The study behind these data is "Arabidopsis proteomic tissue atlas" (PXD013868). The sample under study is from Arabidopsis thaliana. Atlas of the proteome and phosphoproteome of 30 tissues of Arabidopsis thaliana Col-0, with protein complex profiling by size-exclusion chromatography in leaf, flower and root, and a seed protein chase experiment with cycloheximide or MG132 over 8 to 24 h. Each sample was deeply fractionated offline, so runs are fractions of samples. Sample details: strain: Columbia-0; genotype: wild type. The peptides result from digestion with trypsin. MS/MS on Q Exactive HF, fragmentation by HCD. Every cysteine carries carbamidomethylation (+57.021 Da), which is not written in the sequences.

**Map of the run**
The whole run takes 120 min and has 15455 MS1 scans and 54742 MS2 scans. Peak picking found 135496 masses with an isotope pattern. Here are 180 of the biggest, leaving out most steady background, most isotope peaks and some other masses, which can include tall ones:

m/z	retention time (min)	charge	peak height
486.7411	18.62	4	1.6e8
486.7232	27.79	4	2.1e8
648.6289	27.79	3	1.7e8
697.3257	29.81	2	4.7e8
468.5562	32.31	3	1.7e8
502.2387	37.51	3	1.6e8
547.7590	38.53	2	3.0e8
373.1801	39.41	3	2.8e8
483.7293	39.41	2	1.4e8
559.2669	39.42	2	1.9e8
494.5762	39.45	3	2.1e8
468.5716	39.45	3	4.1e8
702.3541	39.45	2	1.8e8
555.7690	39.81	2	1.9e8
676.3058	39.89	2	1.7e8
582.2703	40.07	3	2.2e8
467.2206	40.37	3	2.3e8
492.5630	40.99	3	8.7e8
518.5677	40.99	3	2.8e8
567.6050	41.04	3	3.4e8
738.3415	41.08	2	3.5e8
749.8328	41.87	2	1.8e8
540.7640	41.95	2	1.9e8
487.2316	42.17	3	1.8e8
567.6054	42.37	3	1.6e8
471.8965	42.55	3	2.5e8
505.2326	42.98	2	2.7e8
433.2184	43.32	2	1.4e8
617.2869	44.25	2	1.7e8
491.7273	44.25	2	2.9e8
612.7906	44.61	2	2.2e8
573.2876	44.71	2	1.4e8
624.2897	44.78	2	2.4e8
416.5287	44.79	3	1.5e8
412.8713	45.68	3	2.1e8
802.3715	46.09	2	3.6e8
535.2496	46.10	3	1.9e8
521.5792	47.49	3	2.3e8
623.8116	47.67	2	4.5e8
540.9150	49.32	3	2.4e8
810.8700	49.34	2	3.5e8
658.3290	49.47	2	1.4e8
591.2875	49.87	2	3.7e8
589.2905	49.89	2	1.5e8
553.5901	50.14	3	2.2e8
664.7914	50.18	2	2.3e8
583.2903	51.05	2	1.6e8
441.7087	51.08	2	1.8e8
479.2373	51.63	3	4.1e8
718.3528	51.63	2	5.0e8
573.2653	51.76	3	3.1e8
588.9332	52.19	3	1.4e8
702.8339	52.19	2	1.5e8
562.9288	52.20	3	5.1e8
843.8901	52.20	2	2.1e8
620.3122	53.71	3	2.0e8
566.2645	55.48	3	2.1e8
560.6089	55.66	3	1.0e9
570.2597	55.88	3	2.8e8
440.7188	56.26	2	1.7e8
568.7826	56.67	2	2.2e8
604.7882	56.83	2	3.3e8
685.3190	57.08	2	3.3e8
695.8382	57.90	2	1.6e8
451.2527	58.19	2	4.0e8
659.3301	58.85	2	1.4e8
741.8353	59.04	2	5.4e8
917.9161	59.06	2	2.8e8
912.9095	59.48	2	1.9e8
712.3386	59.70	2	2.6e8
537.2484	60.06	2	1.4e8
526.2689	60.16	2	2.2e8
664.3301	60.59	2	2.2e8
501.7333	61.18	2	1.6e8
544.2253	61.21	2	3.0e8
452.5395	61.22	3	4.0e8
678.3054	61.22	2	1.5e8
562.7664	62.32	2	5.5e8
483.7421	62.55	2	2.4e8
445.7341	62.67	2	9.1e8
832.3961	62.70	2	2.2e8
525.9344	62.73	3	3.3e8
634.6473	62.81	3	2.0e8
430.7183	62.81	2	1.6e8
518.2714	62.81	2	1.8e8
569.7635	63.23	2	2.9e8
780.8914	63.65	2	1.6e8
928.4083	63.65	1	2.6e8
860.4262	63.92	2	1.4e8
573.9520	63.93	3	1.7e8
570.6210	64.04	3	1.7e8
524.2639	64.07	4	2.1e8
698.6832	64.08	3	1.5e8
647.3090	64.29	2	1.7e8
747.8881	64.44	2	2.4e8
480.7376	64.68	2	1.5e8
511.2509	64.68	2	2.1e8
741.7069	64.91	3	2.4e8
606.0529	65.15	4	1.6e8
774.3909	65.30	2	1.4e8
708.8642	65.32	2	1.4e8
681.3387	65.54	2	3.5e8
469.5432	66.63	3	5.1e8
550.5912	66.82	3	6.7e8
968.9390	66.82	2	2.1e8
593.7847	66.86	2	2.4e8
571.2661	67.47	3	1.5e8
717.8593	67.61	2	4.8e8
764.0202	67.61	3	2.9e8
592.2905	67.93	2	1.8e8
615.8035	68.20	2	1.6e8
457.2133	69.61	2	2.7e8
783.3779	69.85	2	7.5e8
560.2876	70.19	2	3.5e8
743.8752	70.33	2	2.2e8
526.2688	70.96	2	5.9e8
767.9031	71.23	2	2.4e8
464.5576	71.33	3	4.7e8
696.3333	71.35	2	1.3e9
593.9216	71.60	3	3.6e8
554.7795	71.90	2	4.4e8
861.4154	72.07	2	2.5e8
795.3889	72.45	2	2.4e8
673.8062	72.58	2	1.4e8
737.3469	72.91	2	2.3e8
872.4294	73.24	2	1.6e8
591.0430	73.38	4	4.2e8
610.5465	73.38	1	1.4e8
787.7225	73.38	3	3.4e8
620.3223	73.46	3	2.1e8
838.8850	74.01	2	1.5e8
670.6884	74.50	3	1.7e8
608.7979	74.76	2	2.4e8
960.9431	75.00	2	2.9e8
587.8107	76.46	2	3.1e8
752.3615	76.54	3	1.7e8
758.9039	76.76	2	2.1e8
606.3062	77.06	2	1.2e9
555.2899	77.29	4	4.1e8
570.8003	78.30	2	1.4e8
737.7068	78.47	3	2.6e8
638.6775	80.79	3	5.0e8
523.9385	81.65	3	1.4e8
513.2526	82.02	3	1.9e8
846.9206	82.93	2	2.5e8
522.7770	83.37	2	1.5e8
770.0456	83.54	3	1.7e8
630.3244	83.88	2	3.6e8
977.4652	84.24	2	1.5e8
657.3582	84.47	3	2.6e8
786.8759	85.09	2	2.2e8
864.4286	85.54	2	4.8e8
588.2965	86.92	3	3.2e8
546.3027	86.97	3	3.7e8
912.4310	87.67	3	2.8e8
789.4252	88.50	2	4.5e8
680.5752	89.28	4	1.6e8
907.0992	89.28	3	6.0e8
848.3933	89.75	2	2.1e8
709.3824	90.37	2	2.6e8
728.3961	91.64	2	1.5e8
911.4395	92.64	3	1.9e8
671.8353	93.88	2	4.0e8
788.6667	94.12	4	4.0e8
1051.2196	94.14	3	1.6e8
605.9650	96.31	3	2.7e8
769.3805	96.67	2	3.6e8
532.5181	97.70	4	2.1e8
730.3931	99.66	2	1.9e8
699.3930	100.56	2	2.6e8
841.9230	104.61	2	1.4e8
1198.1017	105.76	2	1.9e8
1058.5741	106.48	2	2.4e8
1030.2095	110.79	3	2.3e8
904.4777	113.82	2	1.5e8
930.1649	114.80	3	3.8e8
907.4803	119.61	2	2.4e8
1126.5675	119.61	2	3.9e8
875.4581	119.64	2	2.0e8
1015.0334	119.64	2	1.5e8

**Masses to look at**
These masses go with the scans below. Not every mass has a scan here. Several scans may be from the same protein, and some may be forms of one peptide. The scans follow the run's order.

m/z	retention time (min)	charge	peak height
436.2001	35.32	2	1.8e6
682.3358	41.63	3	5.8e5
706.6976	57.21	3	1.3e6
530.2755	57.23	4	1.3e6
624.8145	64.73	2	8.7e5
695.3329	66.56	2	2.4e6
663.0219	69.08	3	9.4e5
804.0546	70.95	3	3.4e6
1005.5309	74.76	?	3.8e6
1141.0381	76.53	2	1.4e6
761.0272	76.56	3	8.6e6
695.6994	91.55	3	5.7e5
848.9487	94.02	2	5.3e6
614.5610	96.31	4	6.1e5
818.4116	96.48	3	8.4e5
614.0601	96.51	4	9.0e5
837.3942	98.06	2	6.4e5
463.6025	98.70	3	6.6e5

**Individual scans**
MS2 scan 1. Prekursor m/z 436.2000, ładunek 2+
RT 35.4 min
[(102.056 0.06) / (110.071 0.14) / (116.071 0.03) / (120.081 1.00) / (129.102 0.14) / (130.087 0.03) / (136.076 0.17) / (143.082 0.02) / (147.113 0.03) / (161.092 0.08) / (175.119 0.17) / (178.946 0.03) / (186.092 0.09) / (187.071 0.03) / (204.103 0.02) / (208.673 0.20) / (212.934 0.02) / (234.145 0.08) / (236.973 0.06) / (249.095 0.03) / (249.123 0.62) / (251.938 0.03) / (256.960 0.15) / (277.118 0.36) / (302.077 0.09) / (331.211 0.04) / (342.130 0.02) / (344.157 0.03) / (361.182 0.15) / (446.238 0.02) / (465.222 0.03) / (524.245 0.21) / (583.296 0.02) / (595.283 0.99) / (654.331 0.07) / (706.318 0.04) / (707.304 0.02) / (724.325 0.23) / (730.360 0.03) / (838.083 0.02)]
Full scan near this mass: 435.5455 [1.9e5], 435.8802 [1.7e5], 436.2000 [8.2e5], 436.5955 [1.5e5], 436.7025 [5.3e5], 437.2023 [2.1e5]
Peak annotations:
  120.081 imm(F)
  595.283 y5
  249.123 a2
  277.118 b2
  724.325 y6
  524.245 y4
  136.076 imm(Y)
  175.119 y1
  361.182 y3
  102.056 imm(E)
  706.318 y6-18
  344.157 y3-17
  187.071 internal GE
  707.304 y6-17
Likeliest peptide: FEAYGER
Estimated confidence: very high, 99%

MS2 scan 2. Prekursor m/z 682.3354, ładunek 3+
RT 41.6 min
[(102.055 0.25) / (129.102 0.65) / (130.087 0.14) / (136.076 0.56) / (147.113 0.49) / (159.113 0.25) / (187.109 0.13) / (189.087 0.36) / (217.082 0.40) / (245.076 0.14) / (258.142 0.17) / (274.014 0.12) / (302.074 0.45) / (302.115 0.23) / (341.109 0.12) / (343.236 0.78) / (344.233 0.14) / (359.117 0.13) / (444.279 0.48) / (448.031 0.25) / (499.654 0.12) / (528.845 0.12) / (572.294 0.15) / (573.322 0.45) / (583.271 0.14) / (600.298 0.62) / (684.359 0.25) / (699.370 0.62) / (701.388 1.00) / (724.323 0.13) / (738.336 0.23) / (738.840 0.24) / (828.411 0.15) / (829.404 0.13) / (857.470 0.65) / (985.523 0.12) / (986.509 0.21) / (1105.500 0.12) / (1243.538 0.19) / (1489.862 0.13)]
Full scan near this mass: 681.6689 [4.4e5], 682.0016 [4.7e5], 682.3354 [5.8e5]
Peak annotations:
  701.388 y6
  343.236 y3
  857.470 y8
  129.102 y1-18
  600.298 b5
  699.370 b6
  147.113 y1
  444.279 y4
  573.322 y5
  217.082 internal DE-28
  684.359 y6-17
  102.055 imm(E)
  986.509 y9
  1243.538 b11
  258.142 b2
  828.411 b7
  130.087 y1-17
  245.076 internal DE
  583.271 b5-17
  359.117 internal END
  341.109 internal END-18
Likeliest peptide: KEENVVENDEGVQETPVK as its M+2 isotope
Estimated confidence: very high, 99%

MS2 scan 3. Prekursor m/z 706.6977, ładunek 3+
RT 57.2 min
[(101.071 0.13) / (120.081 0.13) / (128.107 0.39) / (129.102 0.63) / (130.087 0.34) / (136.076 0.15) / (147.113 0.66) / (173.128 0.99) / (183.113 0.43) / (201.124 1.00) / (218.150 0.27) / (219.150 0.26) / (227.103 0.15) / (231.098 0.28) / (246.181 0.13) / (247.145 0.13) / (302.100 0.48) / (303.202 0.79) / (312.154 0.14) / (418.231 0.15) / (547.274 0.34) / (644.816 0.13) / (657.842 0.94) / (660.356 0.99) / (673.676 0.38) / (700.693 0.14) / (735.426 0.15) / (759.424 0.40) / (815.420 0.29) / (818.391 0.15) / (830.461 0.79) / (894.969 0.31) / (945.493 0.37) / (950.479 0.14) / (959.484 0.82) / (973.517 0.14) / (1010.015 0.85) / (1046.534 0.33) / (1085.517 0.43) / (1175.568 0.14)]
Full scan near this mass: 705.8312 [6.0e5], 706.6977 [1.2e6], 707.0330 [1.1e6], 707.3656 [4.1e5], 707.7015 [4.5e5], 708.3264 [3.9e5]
Peak annotations:
  201.124 b2
  660.356 y6
  173.128 a2
  1010.015 y18^2
  959.484 y17^2
  303.202 y3
  830.461 y8
  147.113 y1
  129.102 y1-18
  302.100 internal EDG
  183.113 b2-18
  759.424 y7
  673.676 y18^3
  945.493 y9
  130.087 y1-17
  547.274 y5
  1046.534 y10
  894.969 y16^2
  815.420 b7
  231.098 internal TE
  418.231 y4
  700.693 p-18^3
  950.479 y17-18^2
  312.154 b3-18
  1175.568 y11
  246.181 y2
  644.816 b11^2
Likeliest peptide: VTEEEKVKETDAVIEDGVK
Estimated confidence: very high, 99%

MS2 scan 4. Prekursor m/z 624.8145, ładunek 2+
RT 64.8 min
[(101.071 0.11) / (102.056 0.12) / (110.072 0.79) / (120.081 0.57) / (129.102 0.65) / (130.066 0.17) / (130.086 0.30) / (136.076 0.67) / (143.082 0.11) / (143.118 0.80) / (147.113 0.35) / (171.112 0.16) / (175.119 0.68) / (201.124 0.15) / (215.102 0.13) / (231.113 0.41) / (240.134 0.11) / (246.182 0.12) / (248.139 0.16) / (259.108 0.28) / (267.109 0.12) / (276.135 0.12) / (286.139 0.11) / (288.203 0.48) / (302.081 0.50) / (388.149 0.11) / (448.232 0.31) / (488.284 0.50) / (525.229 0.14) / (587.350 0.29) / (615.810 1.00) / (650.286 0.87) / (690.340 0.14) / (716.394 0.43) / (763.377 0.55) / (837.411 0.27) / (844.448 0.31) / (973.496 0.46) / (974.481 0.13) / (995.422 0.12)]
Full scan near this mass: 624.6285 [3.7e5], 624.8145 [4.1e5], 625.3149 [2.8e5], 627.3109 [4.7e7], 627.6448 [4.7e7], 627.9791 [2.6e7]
Peak annotations:
  615.810 p-18^2
  175.119 y1
  120.081 imm(F)
  488.284 y4
  288.203 y2
  973.496 y8
  716.394 y6
  844.448 y7
  587.350 y5
  259.108 b2-17
  248.139 a2
  102.056 imm(E)
  276.135 b2
  388.149 b3-17
  101.071 a1
Likeliest peptide: QFEQEVAELR
Estimated confidence: very high, 99%
Probable second peptide in the scan: AVDSEHQNNLLSDSWR/3 at m/z 624.29, with b2 171.112, b3 286.139, y3 448.232, y5 650.286, y6 763.377, b9 995.422

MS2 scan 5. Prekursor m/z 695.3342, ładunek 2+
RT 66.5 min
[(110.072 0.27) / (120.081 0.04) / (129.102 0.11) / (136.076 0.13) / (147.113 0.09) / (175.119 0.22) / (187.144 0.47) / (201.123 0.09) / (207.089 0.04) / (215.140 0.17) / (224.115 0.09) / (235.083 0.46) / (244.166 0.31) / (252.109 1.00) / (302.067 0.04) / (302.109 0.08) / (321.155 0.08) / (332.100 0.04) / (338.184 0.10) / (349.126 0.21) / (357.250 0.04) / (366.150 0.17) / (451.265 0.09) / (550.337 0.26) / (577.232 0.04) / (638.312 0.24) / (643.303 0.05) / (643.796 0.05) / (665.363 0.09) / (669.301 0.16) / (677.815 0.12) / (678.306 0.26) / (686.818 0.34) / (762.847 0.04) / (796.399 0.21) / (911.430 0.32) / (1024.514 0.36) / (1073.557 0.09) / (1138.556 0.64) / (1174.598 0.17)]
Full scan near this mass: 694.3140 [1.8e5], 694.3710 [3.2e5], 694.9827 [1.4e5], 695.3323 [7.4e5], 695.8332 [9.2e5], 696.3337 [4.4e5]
Peak annotations:
  252.109 b2
  1138.556 y9
  235.083 b2-17
  1024.514 y8
  686.818 p-17^2
  911.430 y7
  110.072 imm(H)
  550.337 y4
  638.312 y10^2
  175.119 y1
  349.126 b3-17
  796.399 y6
  366.150 b3
  136.076 imm(Y)
  338.184 y2
  224.115 a2
  665.363 y5
  451.265 y3
  321.155 y2-17
  577.232 b5-17
Likeliest peptide: NHNLDMDVLYR
Estimated confidence: very high, 99%

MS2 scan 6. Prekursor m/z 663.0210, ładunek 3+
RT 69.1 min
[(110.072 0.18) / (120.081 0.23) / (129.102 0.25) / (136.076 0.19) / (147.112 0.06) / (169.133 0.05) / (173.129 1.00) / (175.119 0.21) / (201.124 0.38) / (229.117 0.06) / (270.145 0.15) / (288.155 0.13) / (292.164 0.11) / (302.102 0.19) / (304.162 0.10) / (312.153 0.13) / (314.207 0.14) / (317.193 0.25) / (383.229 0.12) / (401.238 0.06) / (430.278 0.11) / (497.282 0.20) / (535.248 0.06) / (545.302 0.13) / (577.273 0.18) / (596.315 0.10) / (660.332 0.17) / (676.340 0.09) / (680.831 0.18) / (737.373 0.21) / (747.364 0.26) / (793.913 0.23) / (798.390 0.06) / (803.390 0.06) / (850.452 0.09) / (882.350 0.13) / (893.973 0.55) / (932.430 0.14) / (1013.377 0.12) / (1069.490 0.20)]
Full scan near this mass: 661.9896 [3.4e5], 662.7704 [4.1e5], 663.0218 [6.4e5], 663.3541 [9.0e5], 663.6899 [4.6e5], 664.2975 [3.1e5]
Peak annotations:
  173.129 a2
  893.973 y15^2
  201.124 b2
  793.913 y13^2
  737.373 y12^2
  175.119 y1
  1069.490 y9
  136.076 imm(Y)
  110.072 imm(H)
  680.831 y11^2
  270.145 b3-18
  314.207 internal ISL
  932.430 y8
  288.155 b3
  383.229 b4-18
  292.164 internal YK
  304.162 y2
  596.315 y15^3
  850.452 y14^2
  535.248 y9^2
  401.238 b4
  803.390 y7
Likeliest peptide: SISLLLYKHEEGAIEER
Estimated confidence: low, 60%
Lower-ranked matches: SISLLIYKHEEGAIEER - very low, 35%

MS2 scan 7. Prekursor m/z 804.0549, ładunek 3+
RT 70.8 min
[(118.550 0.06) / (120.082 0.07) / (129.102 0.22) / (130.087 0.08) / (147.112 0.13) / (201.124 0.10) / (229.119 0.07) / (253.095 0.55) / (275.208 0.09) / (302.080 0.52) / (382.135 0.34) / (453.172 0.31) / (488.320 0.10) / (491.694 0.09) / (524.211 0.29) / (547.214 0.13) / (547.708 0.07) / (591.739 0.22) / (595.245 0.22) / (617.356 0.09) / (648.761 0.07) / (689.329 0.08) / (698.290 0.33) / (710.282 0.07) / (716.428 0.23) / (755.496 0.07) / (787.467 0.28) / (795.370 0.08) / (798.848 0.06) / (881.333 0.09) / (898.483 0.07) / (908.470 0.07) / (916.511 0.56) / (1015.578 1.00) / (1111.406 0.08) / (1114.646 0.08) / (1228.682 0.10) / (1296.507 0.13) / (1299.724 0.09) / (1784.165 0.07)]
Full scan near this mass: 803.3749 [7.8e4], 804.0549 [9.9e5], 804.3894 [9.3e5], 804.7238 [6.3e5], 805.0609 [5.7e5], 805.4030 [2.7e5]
Peak annotations:
  1015.578 y9
  916.511 y8
  253.095 b2
  382.135 b3
  698.290 b14^2
  453.172 b4
  524.211 b5
  787.467 y7
  716.428 y6
  591.739 b12^2
  129.102 y1-18
  595.245 b6
  1296.507 b13
  547.214 b11-18^2
  147.112 y1
  201.124 internal VE-28
  488.320 y4
  1228.682 y11
  275.208 y2
  881.333 b9
  491.694 b10^2
  617.356 y5
  1299.724 y12
  1114.646 y10
  130.087 y1-17
  908.470 y17^2
  710.282 b7
  547.708 b11-17^2
  229.119 internal VE
  648.761 b13^2
Likeliest peptide: DHEAAAN[+0.9840]GNTEANVVEAVENVKK
Estimated confidence: high, 90%
Lower-ranked matches: DHEAAANGN[+0.9840]TEANVVEAVENVKK - very low, 5%

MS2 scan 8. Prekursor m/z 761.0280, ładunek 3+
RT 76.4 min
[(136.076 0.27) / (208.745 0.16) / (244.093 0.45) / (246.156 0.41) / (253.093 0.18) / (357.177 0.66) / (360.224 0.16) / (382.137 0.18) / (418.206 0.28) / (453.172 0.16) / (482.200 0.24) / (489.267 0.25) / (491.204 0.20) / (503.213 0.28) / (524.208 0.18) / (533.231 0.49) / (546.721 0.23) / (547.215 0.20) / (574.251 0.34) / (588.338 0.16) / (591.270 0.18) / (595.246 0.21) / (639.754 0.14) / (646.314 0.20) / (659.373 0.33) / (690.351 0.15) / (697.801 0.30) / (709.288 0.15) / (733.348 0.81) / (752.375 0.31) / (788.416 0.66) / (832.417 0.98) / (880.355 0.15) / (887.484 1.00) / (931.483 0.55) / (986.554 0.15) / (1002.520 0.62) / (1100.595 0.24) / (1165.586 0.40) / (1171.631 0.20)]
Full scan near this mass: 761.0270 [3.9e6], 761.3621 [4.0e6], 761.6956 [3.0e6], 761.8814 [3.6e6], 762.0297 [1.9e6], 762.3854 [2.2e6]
Relative to scan 7, this peptide measures about 129.08 Da lighter. Shared peaks include that scan's b2, b3, b4, b5 and b6.
Peak annotations:
  887.484 y8
  788.416 y7
  244.093 internal EN
  659.373 y6
  697.801 b14^2
  489.267 y4
  482.200 b10-18^2
  1100.595 y10
  546.721 b11-18^2
  595.246 b6
  547.215 b11-17^2
  491.204 b10^2
  1171.631 y11
  253.093 b2
  524.208 b5
  382.137 b3
  360.224 y3
  588.338 y5
  453.172 b4
  709.288 b7
  986.554 y9
  880.355 b9
  639.754 b13-17^2
Likeliest peptide: DHEAAANGNTEANVVEAVENVK
Estimated confidence: very high, 99%

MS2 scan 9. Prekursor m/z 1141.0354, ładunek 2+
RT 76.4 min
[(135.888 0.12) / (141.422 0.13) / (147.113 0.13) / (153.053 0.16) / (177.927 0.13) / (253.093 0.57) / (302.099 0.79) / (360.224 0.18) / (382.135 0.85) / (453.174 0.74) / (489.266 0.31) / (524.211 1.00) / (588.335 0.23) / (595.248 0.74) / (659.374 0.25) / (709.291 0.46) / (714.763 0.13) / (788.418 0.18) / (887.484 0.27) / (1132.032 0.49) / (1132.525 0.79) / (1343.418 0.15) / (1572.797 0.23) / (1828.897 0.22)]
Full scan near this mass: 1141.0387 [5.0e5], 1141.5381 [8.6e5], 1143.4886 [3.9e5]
Same neutral mass as scan 8, in a different charge state and at about the same time. Recurring here: scan 8's b6, b7, y3, y4, y5, y6, y7 and y8.
Peak annotations:
  524.211 b5
  382.135 b3
  1132.525 p-17^2
  595.248 b6
  453.174 b4
  253.093 b2
  1132.032 p-18^2
  709.291 b7
  489.266 y4
  887.484 y8
  659.374 y6
  1572.797 y15
  588.335 y5
  1828.897 y18
  360.224 y3
  788.418 y7
  147.113 y1
Likeliest peptide: DHEAAANGNTEANVVEAVENVK
Estimated confidence: very high, 99%

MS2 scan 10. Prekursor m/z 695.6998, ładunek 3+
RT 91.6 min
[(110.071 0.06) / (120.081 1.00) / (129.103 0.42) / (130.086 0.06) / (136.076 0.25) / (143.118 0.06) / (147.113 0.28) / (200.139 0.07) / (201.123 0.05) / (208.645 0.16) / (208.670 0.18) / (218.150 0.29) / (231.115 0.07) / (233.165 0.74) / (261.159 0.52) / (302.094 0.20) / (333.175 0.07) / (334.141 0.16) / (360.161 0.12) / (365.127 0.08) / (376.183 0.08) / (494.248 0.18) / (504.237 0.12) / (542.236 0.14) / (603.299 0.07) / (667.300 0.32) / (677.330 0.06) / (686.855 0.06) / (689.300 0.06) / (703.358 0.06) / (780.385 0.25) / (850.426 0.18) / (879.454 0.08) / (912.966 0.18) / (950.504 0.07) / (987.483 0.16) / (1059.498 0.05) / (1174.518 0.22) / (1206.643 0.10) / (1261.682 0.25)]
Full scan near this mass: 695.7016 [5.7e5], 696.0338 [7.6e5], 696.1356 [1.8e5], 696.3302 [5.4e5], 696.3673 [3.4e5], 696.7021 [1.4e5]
Peak annotations:
  120.081 imm(F)
  233.165 a2
  261.159 b2
  129.103 y1-18
  667.300 y5
  147.113 y1
  780.385 y6
  1261.682 y11
  136.076 imm(Y)
  912.966 b16^2
  504.237 y4
  1206.643 b11
  879.454 y7
  365.127 internal FGC
  376.183 y3
  950.504 y8
  200.139 internal AK
  130.086 y1-17
Likeliest peptide: FLFGCAKPTIAVLYQDNK
Estimated confidence: very high, 99%
Probable second peptide in the scan: DAFAHFGDVVDAK/2 at m/z 696.33, with y2 218.150, y3 333.175, b3 334.141, b5 542.236, b6 689.300, y7 703.358, y8 850.426, y9 987.483, b11 1174.518

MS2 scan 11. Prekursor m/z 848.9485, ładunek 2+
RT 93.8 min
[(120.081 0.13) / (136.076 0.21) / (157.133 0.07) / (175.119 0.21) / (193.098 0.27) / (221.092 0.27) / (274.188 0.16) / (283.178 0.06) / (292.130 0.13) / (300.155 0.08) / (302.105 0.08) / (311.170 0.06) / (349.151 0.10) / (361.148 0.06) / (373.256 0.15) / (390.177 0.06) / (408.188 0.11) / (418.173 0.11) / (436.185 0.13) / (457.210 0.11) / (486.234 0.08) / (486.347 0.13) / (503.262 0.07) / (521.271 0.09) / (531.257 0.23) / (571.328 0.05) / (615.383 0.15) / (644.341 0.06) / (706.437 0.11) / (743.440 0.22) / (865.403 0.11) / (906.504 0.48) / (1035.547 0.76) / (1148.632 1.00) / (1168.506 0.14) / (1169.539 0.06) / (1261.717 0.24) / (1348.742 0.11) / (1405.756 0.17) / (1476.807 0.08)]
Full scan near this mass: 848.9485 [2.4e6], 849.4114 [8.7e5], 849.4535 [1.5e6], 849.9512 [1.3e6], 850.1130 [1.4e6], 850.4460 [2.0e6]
Peak annotations:
  1148.632 y9
  1035.547 y8
  906.504 y7
  221.092 b2
  193.098 a2
  1261.717 y10
  531.257 b6-18
  743.440 y6
  136.076 imm(Y)
  175.119 y1
  274.188 y2
  615.383 y5
  373.256 y3
  292.130 b3
  436.185 b5
  418.173 b5-18
  408.188 a5
  1348.742 y11
  349.151 b4
  1476.807 y13
  644.341 b7-18
Likeliest peptide: GYAGSILEYQELVVR
Estimated confidence: very high, 99%

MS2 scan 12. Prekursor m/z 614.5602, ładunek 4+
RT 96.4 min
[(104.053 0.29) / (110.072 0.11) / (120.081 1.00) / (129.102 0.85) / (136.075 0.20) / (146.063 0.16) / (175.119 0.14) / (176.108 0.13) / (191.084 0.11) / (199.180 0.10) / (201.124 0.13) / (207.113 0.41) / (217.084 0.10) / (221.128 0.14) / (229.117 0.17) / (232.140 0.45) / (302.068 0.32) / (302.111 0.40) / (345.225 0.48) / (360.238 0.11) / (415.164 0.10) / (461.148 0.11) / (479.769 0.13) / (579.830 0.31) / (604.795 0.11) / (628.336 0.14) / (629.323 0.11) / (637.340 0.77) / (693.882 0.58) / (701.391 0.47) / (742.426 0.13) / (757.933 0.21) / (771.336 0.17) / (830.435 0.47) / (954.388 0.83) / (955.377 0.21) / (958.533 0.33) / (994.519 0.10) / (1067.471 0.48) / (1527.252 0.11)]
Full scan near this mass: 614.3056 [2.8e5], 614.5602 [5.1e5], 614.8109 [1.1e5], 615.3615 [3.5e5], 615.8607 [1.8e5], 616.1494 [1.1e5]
Peak annotations:
  120.081 imm(F)
  954.388 b8
  637.340 y11^2
  693.882 y12^2
  1067.471 b9
  345.225 y3
  830.435 y7
  701.391 y6
  232.140 y2
  958.533 y8
  579.830 y10^2
  104.053 imm(M)
  229.117 internal DI
  628.336 y11-18^2
  175.119 y1
  201.124 internal SI
  479.769 y8^2
  461.148 internal TEDD
Likeliest peptide: KMSFTEDDIIDSIKEENLIGR as its M+2 isotope
Estimated confidence: very high, 99%

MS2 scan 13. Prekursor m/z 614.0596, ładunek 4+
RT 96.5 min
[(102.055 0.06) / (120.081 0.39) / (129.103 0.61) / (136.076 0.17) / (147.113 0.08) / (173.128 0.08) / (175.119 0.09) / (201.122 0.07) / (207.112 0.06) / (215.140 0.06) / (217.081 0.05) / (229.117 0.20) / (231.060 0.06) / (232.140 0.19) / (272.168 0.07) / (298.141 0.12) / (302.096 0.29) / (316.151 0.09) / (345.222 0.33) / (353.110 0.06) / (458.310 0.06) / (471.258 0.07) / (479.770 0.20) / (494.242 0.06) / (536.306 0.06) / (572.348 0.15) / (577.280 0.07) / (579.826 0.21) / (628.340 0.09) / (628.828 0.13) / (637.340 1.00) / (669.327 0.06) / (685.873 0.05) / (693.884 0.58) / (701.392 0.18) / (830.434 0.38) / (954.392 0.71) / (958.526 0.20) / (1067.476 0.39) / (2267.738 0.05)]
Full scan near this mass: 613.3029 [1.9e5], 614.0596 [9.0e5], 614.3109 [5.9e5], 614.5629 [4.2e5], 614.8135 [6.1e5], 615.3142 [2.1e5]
Peak annotations:
  637.340 y11^2
  954.392 b8
  693.884 y12^2
  120.081 imm(F)
  1067.476 b9
  830.434 y7
  345.222 y3
  579.826 y10^2
  479.770 y8^2
  229.117 internal DI
  958.526 y8
  232.140 y2
  701.392 y6
  572.348 y5
  628.828 y11-17^2
  298.141 internal IDS-18
  628.340 y11-18^2
  175.119 y1
  316.151 internal IDS
  173.128 internal SI-28
  201.122 internal SI
  577.280 b5-18
  471.258 y8-17^2
  102.055 imm(E)
  458.310 y4
  536.306 y9^2
  494.242 b4
  231.060 internal DD
Likeliest peptide: KMSFTEDDIIDSIKEENLIGR
Estimated confidence: very high, 99%

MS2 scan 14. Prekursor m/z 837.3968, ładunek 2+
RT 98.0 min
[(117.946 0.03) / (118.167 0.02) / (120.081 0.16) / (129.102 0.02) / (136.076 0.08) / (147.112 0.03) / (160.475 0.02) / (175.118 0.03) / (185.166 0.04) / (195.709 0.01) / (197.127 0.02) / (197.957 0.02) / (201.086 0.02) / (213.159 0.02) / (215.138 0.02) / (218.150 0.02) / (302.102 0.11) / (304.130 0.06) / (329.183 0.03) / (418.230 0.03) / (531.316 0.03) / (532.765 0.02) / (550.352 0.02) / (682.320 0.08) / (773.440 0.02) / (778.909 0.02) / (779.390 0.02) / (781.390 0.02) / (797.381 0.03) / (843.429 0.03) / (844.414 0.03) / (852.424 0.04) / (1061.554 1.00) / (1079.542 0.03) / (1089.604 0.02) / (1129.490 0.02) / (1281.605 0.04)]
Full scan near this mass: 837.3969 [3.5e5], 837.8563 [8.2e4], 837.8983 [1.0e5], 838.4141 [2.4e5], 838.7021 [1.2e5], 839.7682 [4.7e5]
Peak annotations:
  1061.554 y9-18
  120.081 imm(F)
  682.320 y5
  304.130 b3-18
  1281.605 y11
  852.424 y7
  147.112 y1
  1079.542 y9
  129.102 y1-18
  781.390 y6
Likeliest peptide: SSFADSNLAVFDSWK
Estimated confidence: high, 85%
Lower-ranked matches: anything else - very low, 15%

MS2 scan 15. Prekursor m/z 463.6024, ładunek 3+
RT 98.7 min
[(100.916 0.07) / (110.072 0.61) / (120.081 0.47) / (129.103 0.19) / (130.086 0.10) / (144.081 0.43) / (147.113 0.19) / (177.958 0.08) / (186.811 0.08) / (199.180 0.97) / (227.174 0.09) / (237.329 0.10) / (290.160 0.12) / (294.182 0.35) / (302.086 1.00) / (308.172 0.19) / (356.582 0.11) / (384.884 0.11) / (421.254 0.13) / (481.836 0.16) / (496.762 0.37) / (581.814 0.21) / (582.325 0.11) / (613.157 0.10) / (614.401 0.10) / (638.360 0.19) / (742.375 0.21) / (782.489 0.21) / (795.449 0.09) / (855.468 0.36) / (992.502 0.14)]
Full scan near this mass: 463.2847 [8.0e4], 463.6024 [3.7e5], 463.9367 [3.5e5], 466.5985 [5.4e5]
Peak annotations:
  199.180 a2
  110.072 imm(H)
  120.081 imm(F)
  496.762 y8^2
  855.468 y7
  294.182 y2
  581.814 y10^2
  742.375 y6
  308.172 internal GLH
  147.113 y1
  129.103 y1-18
  638.360 y11^2
  992.502 y8
  421.254 internal IGLH
  290.160 y5^2
  130.086 y1-17
  227.174 b2
Likeliest peptide: LIGLHLYDGLFK
Estimated confidence: very high, 99%

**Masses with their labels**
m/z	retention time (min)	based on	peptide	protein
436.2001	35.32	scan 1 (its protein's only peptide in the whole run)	FEAYGER	hypothetical protein (A0A7G2FG86) (rests on one peptide)
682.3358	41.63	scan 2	KEENVVENDEGVQETPVK as its M+2 isotope	Srp40 C-terminal domain-containing protein (A0A178UMD7)
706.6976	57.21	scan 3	VTEEEKVKETDAVIEDGVK	Srp40 C-terminal domain-containing protein (A0A178UMD7)
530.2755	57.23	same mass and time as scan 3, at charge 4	VTEEEKVKETDAVIEDGVK	Srp40 C-terminal domain-containing protein (A0A178UMD7)
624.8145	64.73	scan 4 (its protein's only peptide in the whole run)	QFEQEVAELR	At5g45160 (rests on one peptide)
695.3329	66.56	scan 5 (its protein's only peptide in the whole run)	NHNLDMDVLYR	Protein misato homolog 1 (A0A654FWA6) (rests on one peptide)
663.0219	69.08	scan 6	SISLLLYKHEEGAIEER (I or L uncertain)	DDB1A (or a close relative)
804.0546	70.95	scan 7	DHEAAAN[+0.9840]GNTEANVVEAVENVKK (site uncertain)	Srp40 C-terminal domain-containing protein (A0A178UMD7)
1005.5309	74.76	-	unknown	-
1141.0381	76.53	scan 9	DHEAAANGNTEANVVEAVENVK	Srp40 C-terminal domain-containing protein (A0A178UMD7)
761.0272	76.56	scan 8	DHEAAANGNTEANVVEAVENVK	Srp40 C-terminal domain-containing protein (A0A178UMD7)
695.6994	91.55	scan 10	FLFGCAKPTIAVLYQDNK	DDB1A
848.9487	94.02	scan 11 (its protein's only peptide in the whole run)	GYAGSILEYQELVVR	VPS26B (rests on one peptide)
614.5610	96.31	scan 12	KMSFTEDDIIDSIKEENLIGR as its M+2 isotope	RLK7
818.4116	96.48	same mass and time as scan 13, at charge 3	KMSFTEDDIIDSIKEENLIGR	RLK7
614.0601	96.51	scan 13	KMSFTEDDIIDSIKEENLIGR	RLK7
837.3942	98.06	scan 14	SSFADSNLAVFDSWK	RLK7
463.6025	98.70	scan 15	LIGLHLYDGLFK	DDB1A

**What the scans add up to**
- Scans 2, 3, 7, 8 and 9: 4 peptides of Srp40 C-terminal domain-containing protein (At5g57120, A0A178UMD7). These scans cover residues 68-90, 104-122 and 201-218 of its 330 residues.
- Scans 6, 10 and 15: 3 peptides of DNA damage-binding protein 1a (DDB1A, Q9M0V3). These scans cover residues 129-140, 168-185 and 888-904 of its 1088 residues. 1 of the peptides could also come from a close relative.
- Scans 12, 13 and 14: 2 peptides of Receptor-like protein kinase 7 (RLK7, F4I2N7). These scans cover residues 39-53 and 654-674 of its 977 residues.